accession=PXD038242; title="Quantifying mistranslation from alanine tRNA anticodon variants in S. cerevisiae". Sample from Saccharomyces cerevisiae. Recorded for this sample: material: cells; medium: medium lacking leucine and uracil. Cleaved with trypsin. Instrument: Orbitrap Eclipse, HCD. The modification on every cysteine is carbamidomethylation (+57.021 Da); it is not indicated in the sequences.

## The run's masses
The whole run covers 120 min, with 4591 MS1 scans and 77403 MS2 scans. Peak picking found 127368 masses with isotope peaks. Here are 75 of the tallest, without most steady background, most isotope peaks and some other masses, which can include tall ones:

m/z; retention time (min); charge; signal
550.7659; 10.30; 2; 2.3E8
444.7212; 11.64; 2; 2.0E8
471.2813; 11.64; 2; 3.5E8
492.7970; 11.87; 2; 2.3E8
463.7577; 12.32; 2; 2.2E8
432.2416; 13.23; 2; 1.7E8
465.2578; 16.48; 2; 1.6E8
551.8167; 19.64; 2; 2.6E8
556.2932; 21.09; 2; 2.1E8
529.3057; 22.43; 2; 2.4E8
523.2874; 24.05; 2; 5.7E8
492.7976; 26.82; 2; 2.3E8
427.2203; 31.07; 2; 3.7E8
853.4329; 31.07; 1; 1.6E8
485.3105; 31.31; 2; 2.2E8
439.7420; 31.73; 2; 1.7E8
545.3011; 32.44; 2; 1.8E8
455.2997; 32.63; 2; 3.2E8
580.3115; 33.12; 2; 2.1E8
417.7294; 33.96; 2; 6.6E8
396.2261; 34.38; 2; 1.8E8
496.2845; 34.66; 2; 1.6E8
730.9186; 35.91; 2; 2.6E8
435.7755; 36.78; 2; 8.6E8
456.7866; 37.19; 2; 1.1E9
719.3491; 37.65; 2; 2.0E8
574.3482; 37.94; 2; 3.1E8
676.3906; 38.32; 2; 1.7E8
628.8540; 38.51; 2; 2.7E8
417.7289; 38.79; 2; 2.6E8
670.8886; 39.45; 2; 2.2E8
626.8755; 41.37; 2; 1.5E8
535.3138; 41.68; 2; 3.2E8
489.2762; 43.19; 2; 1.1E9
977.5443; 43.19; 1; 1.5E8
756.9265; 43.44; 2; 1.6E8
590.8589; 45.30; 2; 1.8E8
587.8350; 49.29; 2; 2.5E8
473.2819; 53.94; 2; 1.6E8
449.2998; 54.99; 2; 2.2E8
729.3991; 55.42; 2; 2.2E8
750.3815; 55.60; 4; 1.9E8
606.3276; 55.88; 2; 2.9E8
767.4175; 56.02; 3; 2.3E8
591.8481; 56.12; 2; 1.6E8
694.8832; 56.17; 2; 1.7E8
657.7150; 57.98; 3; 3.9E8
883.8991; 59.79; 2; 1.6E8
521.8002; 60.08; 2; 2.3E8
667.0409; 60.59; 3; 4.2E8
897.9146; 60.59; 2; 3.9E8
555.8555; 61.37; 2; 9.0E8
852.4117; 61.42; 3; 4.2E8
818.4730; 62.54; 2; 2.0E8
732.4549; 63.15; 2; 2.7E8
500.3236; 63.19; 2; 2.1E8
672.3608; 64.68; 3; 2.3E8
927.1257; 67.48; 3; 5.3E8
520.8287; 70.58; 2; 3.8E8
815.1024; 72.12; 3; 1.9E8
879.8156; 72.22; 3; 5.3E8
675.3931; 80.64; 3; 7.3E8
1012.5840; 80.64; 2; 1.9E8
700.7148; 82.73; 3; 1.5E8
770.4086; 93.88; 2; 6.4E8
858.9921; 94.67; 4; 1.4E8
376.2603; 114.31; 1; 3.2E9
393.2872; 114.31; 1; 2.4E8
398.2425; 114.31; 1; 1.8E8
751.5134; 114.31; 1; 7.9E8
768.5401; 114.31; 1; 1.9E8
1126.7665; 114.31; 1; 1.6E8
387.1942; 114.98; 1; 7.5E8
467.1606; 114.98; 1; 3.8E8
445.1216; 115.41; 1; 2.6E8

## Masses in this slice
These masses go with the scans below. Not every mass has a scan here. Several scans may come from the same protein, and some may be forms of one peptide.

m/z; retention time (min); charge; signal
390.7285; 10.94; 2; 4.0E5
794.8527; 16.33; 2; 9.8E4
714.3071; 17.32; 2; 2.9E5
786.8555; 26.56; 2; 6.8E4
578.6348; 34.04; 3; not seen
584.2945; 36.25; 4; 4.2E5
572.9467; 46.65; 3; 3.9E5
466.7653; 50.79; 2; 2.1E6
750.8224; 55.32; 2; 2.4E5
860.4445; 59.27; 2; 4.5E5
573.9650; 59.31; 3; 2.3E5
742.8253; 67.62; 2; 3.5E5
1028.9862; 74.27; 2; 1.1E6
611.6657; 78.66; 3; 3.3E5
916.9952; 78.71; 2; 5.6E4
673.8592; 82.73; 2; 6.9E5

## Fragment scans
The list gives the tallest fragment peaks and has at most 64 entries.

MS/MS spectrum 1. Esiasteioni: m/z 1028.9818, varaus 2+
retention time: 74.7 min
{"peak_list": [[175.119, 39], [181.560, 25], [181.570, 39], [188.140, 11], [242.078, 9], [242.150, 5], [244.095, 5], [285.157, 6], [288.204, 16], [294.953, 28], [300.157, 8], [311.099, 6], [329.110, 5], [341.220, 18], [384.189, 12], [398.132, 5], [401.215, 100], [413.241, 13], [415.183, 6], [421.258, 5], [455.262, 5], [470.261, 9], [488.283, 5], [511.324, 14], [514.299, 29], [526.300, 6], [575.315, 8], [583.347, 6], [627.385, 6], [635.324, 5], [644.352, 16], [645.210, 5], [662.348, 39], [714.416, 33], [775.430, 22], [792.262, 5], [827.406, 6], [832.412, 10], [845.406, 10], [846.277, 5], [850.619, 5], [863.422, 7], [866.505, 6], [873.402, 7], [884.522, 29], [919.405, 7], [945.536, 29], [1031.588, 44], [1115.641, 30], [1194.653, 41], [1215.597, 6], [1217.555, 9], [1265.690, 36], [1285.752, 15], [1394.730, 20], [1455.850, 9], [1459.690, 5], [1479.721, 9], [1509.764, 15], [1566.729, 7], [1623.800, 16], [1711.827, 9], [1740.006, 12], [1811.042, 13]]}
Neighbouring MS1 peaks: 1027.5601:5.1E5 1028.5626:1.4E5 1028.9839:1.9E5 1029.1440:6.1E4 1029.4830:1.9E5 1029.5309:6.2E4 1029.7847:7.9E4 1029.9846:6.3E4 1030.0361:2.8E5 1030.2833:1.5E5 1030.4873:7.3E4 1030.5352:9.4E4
Shortlist:
1. DGSSSNDEAYFK(ac)SLLPER: 0.99
Protein: CDC48-associated ubiquitin-like/zinc finger protein 1 (CUZ1, P53899)
Peak assignments:
- y1+, 175.119
- b3-H2O+, 242.078
- b4-H2O+, 329.110
- y3-NH3+, 384.189
- y3+, 401.215
- y4+, 514.299
- y5+, 627.385
- b7-H2O+, 645.210
- y6+, 714.416
- b8+, 792.262
- b9-NH3+, 846.277
- y7-H2O+, 866.505
- y7+, 884.522
- y8+, 1031.588
- y9+, 1194.653
- y10+, 1265.690
- y11+, 1394.730
- y12+, 1509.764
- y13+, 1623.800

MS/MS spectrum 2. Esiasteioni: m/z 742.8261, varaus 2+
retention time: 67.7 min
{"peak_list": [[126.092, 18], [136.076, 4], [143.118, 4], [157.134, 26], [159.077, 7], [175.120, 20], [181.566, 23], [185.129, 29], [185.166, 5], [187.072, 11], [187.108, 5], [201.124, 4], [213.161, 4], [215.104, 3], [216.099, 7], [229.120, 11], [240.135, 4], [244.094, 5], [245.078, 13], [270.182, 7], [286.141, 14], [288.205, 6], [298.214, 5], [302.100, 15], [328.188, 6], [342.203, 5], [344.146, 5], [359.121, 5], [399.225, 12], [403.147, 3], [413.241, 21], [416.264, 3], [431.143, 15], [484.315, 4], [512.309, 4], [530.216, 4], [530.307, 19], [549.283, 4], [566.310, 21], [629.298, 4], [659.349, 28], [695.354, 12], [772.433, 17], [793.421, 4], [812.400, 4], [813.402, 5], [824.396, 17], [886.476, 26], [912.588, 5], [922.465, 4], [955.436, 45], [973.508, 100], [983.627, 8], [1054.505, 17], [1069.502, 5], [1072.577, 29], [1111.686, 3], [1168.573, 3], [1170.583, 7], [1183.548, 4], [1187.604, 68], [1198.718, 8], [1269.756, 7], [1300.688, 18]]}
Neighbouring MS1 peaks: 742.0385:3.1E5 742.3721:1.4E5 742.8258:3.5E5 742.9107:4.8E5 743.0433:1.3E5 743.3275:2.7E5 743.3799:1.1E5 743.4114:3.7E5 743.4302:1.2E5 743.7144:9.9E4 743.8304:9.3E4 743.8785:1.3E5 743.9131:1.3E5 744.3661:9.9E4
Shortlist:
1. DADEVMEEPFFR: 0.99
Protein: Protein kinase C-like 1 (PKC1, P24583)
Peak assignments:
- a2+, 159.077
- y1+, 175.120
- b2+, 187.072
- b3+, 302.100
- int. DEV, 344.146
- a4+, 403.147
- b4+, 431.143
- b5+, 530.216
- y4-NH3+, 549.283
- y4+, 566.310
- y5+, 695.354
- y6+, 824.396
- y7+, 955.436
- y8+, 1054.505
- y9+, 1183.548
Likely interfering peptide: ALIDVSNLENQIR (2+), giving b2+ 185.129, y2+ 288.205, b3+ 298.214, b4+ 413.241, y3+ 416.264, b5+ 512.309, y4+ 530.307, y5+ 659.349, y6+ 772.433, y7+ 886.476, y8+ 973.508, y9+ 1072.577, y10+ 1187.604, y11+ 1300.688

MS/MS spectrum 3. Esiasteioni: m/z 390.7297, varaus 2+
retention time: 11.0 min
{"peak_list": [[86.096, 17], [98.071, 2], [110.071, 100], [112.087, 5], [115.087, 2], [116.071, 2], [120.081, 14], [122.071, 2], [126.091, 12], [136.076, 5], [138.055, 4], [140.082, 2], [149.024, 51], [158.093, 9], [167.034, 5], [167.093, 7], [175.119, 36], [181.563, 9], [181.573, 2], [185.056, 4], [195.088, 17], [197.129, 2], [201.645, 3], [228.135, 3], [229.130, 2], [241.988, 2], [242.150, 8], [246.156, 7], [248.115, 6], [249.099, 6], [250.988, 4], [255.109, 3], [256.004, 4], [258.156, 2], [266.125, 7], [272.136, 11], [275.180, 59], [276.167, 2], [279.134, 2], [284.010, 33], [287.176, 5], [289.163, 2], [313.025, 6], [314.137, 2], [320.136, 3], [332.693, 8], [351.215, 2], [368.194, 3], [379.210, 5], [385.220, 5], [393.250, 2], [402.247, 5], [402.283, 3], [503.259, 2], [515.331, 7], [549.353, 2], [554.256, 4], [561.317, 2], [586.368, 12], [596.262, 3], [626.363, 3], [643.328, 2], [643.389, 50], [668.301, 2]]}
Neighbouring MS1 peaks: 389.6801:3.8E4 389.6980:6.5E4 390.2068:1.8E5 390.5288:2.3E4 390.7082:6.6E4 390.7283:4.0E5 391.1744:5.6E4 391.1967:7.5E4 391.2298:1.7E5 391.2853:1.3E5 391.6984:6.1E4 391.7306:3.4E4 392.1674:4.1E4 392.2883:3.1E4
Shortlist:
1. HGAIINR: 0.99
Protein: Protein kinase C-like 1 (PKC1, P24583)
Peak assignments:
- imm(L/I), 86.096
- imm(H), 110.071
- imm(R-NH3), 112.087
- y1-NH3+, 158.093
- a2+, 167.093
- y1+, 175.119
- b2+, 195.088
- int. IN, 228.135
- int. GAI, 242.150
- b3-H2O+, 248.115
- b3+, 266.125
- y2-NH3+, 272.136
- y2+, 289.163
- a4+, 351.215
- b4+, 379.210
- y3-NH3+, 385.220
- y3+, 402.247
- y4+, 515.331
- y5+, 586.368
- y6-NH3+, 626.363
- y6+, 643.389

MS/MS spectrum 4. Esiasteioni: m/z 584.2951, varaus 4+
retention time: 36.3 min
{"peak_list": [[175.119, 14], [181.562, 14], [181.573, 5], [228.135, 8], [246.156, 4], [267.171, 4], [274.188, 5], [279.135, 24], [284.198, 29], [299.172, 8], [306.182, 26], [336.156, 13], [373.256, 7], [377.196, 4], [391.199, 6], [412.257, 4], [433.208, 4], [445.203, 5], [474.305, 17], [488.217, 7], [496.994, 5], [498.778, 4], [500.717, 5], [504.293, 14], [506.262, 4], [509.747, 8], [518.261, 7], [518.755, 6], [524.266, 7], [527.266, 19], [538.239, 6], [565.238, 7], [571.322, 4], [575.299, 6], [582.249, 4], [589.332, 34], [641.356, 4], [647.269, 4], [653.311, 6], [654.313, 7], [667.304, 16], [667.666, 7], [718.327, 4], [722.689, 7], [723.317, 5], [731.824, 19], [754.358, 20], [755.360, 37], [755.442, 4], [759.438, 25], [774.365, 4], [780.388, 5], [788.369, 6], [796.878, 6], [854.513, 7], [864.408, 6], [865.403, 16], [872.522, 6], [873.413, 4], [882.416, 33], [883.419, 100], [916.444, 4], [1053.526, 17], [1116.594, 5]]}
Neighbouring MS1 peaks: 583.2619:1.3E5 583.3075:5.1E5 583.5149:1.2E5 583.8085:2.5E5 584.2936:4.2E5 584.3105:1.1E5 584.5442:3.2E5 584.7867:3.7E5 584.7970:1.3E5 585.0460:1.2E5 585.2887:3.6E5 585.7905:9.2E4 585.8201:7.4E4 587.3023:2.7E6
Shortlist:
1. K(ac)YGLSHDHTHDEIK(ac)DTVVR: 0.90
Protein: Zinc-regulated transporter 1 (ZRT1, P32804)
Peak assignments:
- y1+, 175.119
- y2+, 274.188
- a2+, 306.182
- y3+, 373.256
- b3+, 391.199
- b11+++, 445.203
- y4+, 474.305
- b12+++, 488.217
- y5-H2O+, 571.322
- y5+, 589.332
- b11++, 667.304
- y17+++, 667.666
- b12++, 731.824
- y6+, 759.438
- b13++, 788.369
- y7-H2O+, 854.513
- b14-H2O++, 864.408
- y7+, 872.522
- b14++, 873.413
- y9+, 1116.594

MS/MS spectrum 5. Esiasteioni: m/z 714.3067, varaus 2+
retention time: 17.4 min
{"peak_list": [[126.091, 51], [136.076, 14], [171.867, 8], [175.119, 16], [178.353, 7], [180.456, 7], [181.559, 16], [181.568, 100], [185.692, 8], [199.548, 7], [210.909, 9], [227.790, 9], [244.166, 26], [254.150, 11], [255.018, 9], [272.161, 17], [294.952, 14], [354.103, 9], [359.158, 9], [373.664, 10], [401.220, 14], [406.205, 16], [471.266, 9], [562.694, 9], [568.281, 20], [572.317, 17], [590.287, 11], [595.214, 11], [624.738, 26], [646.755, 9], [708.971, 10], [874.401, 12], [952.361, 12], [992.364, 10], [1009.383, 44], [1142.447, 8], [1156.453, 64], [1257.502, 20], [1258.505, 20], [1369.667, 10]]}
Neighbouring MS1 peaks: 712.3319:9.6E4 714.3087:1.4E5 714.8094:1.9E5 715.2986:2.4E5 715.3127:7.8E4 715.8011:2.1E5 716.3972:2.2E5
Shortlist:
1. K(ac)TFGDNSDDSGSR: 0.95
Protein: M-phase phosphoprotein 6 homolog (MPP6, P53725)
Peak assignments:
- imm(K(ac)-NH3), 126.091
- y1+, 175.119
- a2+, 244.166
- b2-H2O+, 254.150
- b2+, 272.161
- b3-H2O+, 401.220
- y4+, 406.205
- y9+, 952.361
- y10-NH3+, 992.364
- y10+, 1009.383
- y11+, 1156.453
- y12+, 1257.502
- y12+ iso1, 1258.505

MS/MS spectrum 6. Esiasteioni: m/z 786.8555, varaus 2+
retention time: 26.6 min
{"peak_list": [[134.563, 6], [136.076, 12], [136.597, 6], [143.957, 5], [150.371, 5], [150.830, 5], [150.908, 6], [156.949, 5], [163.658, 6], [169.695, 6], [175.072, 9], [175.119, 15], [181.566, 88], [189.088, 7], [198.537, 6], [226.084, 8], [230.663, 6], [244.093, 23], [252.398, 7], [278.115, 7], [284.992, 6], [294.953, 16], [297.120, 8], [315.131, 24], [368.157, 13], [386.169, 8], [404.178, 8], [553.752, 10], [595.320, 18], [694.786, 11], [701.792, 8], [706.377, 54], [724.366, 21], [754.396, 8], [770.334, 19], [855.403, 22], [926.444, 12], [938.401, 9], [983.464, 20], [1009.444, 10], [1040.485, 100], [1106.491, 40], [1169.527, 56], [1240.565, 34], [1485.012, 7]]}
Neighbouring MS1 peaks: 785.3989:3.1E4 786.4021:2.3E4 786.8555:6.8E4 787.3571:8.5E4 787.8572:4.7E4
Shortlist:
1. SSSAAEGGAMESK(ac)YR: 0.99
Protein: Protein kinase C-like 1 (PKC1, P24583)
Peak assignments:
- imm(Y), 136.076
- b2+, 175.072
- y1+, 175.119
- b3-H2O+, 244.093
- b4-H2O+, 315.131
- b5-H2O+, 386.169
- b5+, 404.178
- y4+, 595.320
- y5+, 724.366
- y6+, 855.403
- y7+, 926.444
- y8+, 983.464
- y9+, 1040.485
- y10+, 1169.527
- y11+, 1240.565

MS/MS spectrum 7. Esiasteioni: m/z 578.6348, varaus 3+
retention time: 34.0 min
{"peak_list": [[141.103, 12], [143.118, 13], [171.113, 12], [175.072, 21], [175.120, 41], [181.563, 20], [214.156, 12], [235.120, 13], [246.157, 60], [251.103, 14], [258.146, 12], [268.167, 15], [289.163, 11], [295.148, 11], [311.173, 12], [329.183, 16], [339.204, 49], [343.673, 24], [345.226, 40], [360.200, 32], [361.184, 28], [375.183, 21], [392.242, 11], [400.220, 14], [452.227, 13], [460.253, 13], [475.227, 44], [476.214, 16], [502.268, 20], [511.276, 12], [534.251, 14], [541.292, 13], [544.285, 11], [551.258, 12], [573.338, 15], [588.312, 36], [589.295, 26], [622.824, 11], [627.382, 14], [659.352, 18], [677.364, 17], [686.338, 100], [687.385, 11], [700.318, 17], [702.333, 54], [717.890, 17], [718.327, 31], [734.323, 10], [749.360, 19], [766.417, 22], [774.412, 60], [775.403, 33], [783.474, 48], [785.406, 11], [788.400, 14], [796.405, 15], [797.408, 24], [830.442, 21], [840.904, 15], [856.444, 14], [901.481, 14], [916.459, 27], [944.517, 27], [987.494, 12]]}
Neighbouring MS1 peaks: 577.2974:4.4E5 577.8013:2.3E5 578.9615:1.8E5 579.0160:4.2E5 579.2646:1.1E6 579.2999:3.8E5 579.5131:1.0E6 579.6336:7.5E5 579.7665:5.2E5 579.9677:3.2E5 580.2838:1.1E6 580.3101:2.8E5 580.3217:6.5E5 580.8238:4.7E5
Shortlist:
1. DSPTK(ac)QHDPIIDK(ac)R: 0.75
Protein: Protein kinase C-like 1 (PKC1, P24583), if the peptide is right
Peak assignments:
- imm(K(ac)), 143.118
- a2+, 175.072
- y1+, 175.120
- y2+, 345.226
- y6++, 392.242
- int. TK(ac)Q, 400.220
- y3+, 460.253
- b8++, 476.214
- int. K(ac)QHD, 551.258
- y4+, 573.338
- b12-H2O++, 686.338
- y11++, 717.890
- int. PTK(ac)QHD, 749.360
- y12++, 766.417
- y6+, 783.474

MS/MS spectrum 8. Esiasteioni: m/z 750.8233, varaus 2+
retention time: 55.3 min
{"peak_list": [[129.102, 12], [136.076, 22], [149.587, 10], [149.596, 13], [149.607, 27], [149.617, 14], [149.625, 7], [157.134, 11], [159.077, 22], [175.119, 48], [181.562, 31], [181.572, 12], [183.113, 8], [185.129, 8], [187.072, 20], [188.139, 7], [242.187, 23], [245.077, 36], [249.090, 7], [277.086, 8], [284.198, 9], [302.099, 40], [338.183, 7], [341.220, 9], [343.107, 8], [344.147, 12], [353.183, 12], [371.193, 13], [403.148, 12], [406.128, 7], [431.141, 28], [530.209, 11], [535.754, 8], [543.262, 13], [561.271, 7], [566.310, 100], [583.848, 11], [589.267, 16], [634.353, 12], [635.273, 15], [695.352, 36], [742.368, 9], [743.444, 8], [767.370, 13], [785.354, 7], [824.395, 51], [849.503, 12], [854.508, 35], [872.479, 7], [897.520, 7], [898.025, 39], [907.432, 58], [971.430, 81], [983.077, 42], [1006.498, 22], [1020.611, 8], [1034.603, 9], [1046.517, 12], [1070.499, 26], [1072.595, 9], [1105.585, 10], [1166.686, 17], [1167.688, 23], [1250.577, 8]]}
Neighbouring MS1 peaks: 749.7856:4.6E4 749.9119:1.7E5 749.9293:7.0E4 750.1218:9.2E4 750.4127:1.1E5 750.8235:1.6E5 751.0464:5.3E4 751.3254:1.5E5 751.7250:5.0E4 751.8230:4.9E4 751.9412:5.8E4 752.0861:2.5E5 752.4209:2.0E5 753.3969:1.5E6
Against scan 2, the neutral mass is about 15.99 Da heavier. The peaks in common include that scan's b2+, b3+, b4+, b5+, y1+, y4+, y5+ and y6+. Shifted by that mass: that scan's y7+ to 971.430, y8+ to 1070.499.
Shortlist:
1. DADEVM(ox)EEPFFR: 0.99
Protein: Protein kinase C-like 1 (PKC1, P24583)
Peak assignments:
- a2+, 159.077
- y1+, 175.119
- b2+, 187.072
- b3+, 302.099
- int. DEV, 344.147
- a4+, 403.148
- int. M(ox)EE, 406.128
- b4+, 431.141
- b5+, 530.209
- y8++, 535.754
- y4+, 566.310
- y5+, 695.352
- y6+, 824.395
- y7-CH4SO+, 907.432
- y7+, 971.430
- y8-CH4SO+, 1006.498
- y8+, 1070.499
- y10-CH4SO+, 1250.577

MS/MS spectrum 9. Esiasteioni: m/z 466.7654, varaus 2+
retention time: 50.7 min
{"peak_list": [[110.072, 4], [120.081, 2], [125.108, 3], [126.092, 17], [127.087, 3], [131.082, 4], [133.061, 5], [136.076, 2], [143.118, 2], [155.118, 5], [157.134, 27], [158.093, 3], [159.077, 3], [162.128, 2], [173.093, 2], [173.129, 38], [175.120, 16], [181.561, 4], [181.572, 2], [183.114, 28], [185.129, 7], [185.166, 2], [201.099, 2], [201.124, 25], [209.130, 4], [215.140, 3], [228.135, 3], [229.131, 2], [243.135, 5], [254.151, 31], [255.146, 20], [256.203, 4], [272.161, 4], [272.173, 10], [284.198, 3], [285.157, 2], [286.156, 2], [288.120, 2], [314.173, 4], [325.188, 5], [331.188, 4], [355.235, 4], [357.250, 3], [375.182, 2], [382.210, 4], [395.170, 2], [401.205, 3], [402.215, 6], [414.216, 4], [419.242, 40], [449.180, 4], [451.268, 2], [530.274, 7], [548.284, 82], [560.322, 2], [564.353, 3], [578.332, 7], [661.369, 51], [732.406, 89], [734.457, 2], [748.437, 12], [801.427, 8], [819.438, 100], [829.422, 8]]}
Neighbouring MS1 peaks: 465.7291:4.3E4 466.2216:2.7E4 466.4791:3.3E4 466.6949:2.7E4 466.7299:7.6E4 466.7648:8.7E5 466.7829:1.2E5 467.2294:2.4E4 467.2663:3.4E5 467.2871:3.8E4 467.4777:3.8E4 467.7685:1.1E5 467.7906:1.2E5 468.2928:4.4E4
Shortlist:
1. LSAIEFPR: 0.99
Protein: Zinc-regulated transporter 1 (ZRT1, P32804)
Peak assignments:
- imm(F), 120.081
- int. SA-CO, 131.082
- int. AI-CO, 157.134
- y1-NH3+, 158.093
- int. SA, 159.077
- a2+, 173.129
- y1+, 175.120
- b2-H2O+, 183.114
- int. AI, 185.129
- b2+, 201.124
- int. IE-CO, 215.140
- int. IE, 243.135
- b3-H2O+, 254.151
- y2-NH3+, 255.146
- b3+, 272.161
- y2+, 272.173
- int. AIE, 314.173
- y5++, 331.188
- int. SAIE, 401.205
- y3-NH3+, 402.215
- y3+, 419.242
- y4-H2O+, 530.274
- y4+, 548.284
- y6+, 732.406
- y7-H2O+, 801.427
- y7+, 819.438

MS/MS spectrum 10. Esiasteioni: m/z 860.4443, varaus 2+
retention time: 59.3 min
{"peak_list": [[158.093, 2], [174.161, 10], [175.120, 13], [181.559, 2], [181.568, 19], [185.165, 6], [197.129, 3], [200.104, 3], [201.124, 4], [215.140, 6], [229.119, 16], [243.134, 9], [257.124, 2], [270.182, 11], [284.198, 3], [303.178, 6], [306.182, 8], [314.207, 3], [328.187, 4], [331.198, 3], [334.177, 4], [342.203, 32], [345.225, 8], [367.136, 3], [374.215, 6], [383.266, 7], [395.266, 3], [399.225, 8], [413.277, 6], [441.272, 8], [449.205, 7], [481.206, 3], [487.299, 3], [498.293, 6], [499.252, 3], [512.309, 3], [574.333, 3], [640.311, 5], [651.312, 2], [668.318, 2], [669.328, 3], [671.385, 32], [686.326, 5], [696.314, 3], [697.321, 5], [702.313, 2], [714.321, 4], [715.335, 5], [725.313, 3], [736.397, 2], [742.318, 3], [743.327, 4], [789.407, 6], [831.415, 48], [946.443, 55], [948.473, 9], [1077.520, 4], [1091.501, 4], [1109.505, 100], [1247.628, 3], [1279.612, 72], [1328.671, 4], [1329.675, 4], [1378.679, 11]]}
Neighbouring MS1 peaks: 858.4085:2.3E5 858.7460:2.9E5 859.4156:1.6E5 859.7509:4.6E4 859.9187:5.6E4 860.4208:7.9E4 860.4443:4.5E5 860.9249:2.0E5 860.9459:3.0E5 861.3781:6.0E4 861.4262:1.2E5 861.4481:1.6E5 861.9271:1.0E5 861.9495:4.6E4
Shortlist:
1. LDLVK(ac)YDCPSLAQR: 0.99
Protein: Protein kinase C-like 1 (PKC1, P24583)
Peak assignments:
- y1-NH3+, 158.093
- y1+, 175.120
- int. AQ, 200.104
- a2+, 201.124
- b2+, 229.119
- int. VK(ac), 270.182
- y2+, 303.178
- int. K(ac)Y-CO, 306.182
- a3+, 314.207
- int. DLV, 328.187
- int. K(ac)Y, 334.177
- b3+, 342.203
- y3+, 374.215
- int. LVK(ac), 383.266
- a4+, 413.277
- b4+, 441.272
- int. K(ac)YD, 449.205
- y4+, 487.299
- int. DLVK(ac), 498.293
- y5+, 574.333
- y10++, 640.311
- y6+, 671.385
- y7+, 831.415
- y8+, 946.443
- y9-H2O+, 1091.501
- y9+, 1109.505
- y10+, 1279.612
- y11+, 1378.679

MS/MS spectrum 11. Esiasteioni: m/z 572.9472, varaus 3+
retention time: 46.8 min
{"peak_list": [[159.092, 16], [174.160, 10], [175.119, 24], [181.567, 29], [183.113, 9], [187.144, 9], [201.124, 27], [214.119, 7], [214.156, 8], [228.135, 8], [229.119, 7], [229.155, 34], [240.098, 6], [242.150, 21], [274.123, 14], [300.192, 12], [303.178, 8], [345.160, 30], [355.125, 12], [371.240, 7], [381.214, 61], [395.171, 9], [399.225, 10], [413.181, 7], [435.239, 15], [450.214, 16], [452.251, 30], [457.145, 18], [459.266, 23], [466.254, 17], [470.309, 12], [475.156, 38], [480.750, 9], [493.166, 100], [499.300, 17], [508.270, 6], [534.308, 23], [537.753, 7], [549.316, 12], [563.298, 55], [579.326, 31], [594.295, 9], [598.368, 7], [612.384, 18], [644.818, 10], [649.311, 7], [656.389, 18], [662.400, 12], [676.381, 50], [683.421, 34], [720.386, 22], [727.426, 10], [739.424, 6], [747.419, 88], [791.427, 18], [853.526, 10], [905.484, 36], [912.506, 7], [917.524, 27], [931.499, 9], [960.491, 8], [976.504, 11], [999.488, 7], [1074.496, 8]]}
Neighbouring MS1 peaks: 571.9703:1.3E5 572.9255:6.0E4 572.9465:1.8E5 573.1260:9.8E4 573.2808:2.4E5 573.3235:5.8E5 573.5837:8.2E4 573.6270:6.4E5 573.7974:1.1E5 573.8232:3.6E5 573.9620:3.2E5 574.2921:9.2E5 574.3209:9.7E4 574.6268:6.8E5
Shortlist:
1. EADLTIDSTHTNPFR: 0.90
Protein: Protein kinase C-like 1 (PKC1, P24583)
Peak assignments:
- y1+, 175.119
- y9++, 537.753
- y10++, 594.295
- y11++, 644.818
- y9+, 1074.496

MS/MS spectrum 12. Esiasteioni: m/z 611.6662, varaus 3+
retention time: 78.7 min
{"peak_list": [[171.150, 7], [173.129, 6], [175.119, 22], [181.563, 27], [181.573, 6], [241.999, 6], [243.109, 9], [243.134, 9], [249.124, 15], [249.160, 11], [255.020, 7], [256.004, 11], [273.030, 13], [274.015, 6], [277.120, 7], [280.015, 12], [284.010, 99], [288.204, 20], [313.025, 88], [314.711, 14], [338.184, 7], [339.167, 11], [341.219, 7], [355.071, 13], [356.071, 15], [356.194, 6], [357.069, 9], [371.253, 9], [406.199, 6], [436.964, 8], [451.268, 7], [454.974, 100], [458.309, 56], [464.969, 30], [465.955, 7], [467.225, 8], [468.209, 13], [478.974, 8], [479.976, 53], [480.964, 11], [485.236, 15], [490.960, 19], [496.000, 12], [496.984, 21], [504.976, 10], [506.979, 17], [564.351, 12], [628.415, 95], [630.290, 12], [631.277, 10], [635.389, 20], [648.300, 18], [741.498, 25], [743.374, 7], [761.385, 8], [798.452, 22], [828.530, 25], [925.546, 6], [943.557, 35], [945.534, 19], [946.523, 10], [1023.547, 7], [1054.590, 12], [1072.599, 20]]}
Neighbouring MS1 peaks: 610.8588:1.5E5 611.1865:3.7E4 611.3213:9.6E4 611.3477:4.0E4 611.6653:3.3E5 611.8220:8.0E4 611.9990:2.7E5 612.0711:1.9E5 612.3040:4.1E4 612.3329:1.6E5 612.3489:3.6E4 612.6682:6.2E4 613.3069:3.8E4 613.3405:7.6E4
Shortlist:
1. QNLEYLEDSLK(ac)K(ac)LR: 0.90
Protein: Protein kinase C-like 1 (PKC1, P24583)
Peak assignments:
- y1+, 175.119
- b2+, 243.109
- y2+, 288.204
- y4++, 314.711
- b3-H2O+, 338.184
- b3-NH3+, 339.167
- b3+, 356.194
- y5++, 371.253
- int. LEY, 406.199
- y3+, 458.309
- b4-H2O+, 467.225
- b4-NH3+, 468.209
- b4+, 485.236
- y4+, 628.415
- b5-H2O+, 630.290
- b5-NH3+, 631.277
- b5+, 648.300
- y5+, 741.498
- b6-H2O+, 743.374
- b6+, 761.385
- y6+, 828.530
- y7-H2O+, 925.546
- y7+, 943.557
- y8-H2O+, 1054.590
- y8+, 1072.599

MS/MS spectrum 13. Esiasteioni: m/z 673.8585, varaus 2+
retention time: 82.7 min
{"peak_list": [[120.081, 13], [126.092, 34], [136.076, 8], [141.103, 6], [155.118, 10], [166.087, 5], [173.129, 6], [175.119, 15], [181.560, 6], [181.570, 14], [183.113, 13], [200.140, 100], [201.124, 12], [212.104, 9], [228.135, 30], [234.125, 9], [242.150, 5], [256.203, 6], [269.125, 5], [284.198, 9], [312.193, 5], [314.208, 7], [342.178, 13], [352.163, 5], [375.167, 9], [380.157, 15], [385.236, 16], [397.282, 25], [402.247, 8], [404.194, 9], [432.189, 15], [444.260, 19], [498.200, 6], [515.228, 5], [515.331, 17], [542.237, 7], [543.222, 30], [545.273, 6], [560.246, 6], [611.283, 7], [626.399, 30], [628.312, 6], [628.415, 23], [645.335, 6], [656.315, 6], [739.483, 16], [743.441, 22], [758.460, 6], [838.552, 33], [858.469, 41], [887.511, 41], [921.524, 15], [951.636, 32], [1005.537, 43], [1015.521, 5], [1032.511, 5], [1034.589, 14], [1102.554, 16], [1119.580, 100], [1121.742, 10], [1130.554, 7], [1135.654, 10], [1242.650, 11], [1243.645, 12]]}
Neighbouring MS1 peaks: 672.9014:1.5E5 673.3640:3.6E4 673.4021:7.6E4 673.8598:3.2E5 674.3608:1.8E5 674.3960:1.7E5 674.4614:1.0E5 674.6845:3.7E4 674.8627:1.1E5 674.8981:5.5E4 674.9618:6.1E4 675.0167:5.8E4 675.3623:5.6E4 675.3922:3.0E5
Shortlist:
1. NINFDDILNLR: 0.99
Protein: Protein kinase C-like 1 (PKC1, P24583)
Peak assignments:
- imm(F), 120.081
- y1+, 175.119
- a2+, 200.140
- b2+, 228.135
- b3+, 342.178
- y3+, 402.247
- y4+, 515.331
- y5+, 628.415
- y6+, 743.441
- y7+, 858.469
- y8+, 1005.537
- y9-NH3+, 1102.554
- y9+, 1119.580

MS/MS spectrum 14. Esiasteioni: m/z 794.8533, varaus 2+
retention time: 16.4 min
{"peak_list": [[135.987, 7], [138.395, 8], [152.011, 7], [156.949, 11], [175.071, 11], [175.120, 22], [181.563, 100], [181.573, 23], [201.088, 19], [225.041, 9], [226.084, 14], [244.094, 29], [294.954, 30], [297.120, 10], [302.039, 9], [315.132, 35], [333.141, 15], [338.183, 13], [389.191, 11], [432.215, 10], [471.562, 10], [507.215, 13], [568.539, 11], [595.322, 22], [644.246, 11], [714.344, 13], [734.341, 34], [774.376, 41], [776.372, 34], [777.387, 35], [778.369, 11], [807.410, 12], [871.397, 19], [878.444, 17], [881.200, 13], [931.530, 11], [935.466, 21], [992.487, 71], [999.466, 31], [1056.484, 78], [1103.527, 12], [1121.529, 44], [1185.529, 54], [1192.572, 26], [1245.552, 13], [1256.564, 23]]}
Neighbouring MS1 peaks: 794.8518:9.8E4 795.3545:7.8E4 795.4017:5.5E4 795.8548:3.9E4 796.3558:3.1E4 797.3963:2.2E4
Relative to scan 6, the neutral mass is about 16.00 Da heavier. Shared peaks include that scan's b2+, y1+ and y4+. Moved by the same mass: scan 6's y6+ to 871.397, y8+ to 999.466, y9+ to 1056.484, y10+ to 1185.529, y11+ to 1256.564.
Shortlist:
1. SSSAAEGGAM(ox)ESK(ac)YR: 0.99
Protein: Protein kinase C-like 1 (PKC1, P24583)
Peak assignments:
- b2+, 175.071
- y1+, 175.120
- b3-H2O+, 244.094
- b4-H2O+, 315.132
- b4+, 333.141
- y2+, 338.183
- y4+, 595.322
- y6+, 871.397
- y7-CH4SO+, 878.444
- y8-CH4SO+, 935.466
- y9-CH4SO+, 992.487
- y8+, 999.466
- y9+, 1056.484
- y10-CH4SO+, 1121.529
- y10+, 1185.529
- y11-CH4SO+, 1192.572
- y11+, 1256.564

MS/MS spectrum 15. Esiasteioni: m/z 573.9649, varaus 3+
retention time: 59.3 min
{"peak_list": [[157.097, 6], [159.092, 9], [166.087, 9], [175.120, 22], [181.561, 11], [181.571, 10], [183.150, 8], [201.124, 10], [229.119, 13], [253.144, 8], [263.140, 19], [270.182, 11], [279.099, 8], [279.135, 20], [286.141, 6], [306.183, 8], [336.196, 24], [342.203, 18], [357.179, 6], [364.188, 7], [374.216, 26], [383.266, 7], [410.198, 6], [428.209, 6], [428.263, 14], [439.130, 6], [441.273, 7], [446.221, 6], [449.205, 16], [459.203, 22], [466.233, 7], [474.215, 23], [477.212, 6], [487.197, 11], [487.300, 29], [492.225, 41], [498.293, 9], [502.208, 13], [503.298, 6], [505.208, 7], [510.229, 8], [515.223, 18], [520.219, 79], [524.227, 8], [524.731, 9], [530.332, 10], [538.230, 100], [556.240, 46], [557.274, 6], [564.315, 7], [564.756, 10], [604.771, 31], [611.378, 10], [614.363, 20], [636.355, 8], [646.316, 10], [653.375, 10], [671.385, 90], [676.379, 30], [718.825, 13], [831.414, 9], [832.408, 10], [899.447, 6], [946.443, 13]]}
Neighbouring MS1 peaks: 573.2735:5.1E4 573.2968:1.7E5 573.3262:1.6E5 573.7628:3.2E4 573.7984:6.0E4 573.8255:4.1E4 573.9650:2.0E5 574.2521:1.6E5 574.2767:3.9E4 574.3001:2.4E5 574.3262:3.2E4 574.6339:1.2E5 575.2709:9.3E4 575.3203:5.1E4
Same neutral mass as scan 10, at another charge and at about the same time. Recurring here: scan 10's b3+, b4+, y1+, y3+, y4+, y6+, y7+ and y8+.
Shortlist:
1. LDLVK(ac)YDCPSLAQR: 0.99
Protein: Protein kinase C-like 1 (PKC1, P24583)
Peak assignments:
- y1+, 175.120
- a2+, 201.124
- b2+, 229.119
- y6++, 336.196
- b3+, 342.203
- y3+, 374.216
- int. LVK(ac), 383.266
- int. YDC, 439.130
- b4+, 441.273
- int. K(ac)YD, 449.205
- y4+, 487.300
- int. DLVK(ac), 498.293
- b5+, 611.378
- y6-H2O+, 653.375
- y6+, 671.385
- y7+, 831.414
- y8+, 946.443

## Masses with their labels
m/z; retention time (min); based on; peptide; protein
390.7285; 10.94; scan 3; HGAIINR; PKC1
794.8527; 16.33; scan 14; SSSAAEGGAM(ox)ESK(ac)YR; PKC1
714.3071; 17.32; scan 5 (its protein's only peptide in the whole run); K(ac)TFGDNSDDSGSR; MPP6 (rests on one peptide)
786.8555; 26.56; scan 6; SSSAAEGGAMESK(ac)YR; PKC1
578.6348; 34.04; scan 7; DSPTK(ac)QHDPIIDK(ac)R (uncertain); PKC1, if the peptide is right
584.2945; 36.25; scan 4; K(ac)YGLSHDHTHDEIK(ac)DTVVR; ZRT1
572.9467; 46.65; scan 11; EADLTIDSTHTNPFR; PKC1
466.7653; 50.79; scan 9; LSAIEFPR; ZRT1
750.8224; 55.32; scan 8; DADEVM(ox)EEPFFR; PKC1
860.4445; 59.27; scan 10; LDLVK(ac)YDCPSLAQR; PKC1
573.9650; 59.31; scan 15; LDLVK(ac)YDCPSLAQR; PKC1
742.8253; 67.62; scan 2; DADEVMEEPFFR; PKC1
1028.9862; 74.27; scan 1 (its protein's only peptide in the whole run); DGSSSNDEAYFK(ac)SLLPER; CUZ1 (rests on one peptide)
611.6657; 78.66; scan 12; QNLEYLEDSLK(ac)K(ac)LR; PKC1
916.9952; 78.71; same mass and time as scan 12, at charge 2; QNLEYLEDSLK(ac)K(ac)LR; PKC1
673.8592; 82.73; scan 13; NINFDDILNLR; PKC1

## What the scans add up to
- Scans 2, 3, 6, 8, 10, 11, 12, 13, 14 and 15: 7 peptides of Protein kinase C-like 1 (PKC1, P24583). These scans cover residues 49-62, 102-115, 152-166, 399-405, 743-757 and 1073-1095 of its 1151 residues. Scan 7 may belong here too.
- Scans 4 and 9: 2 peptides of Zinc-regulated transporter 1 (ZRT1, P32804). These scans cover residues 154-172 and 269-276 of its 376 residues.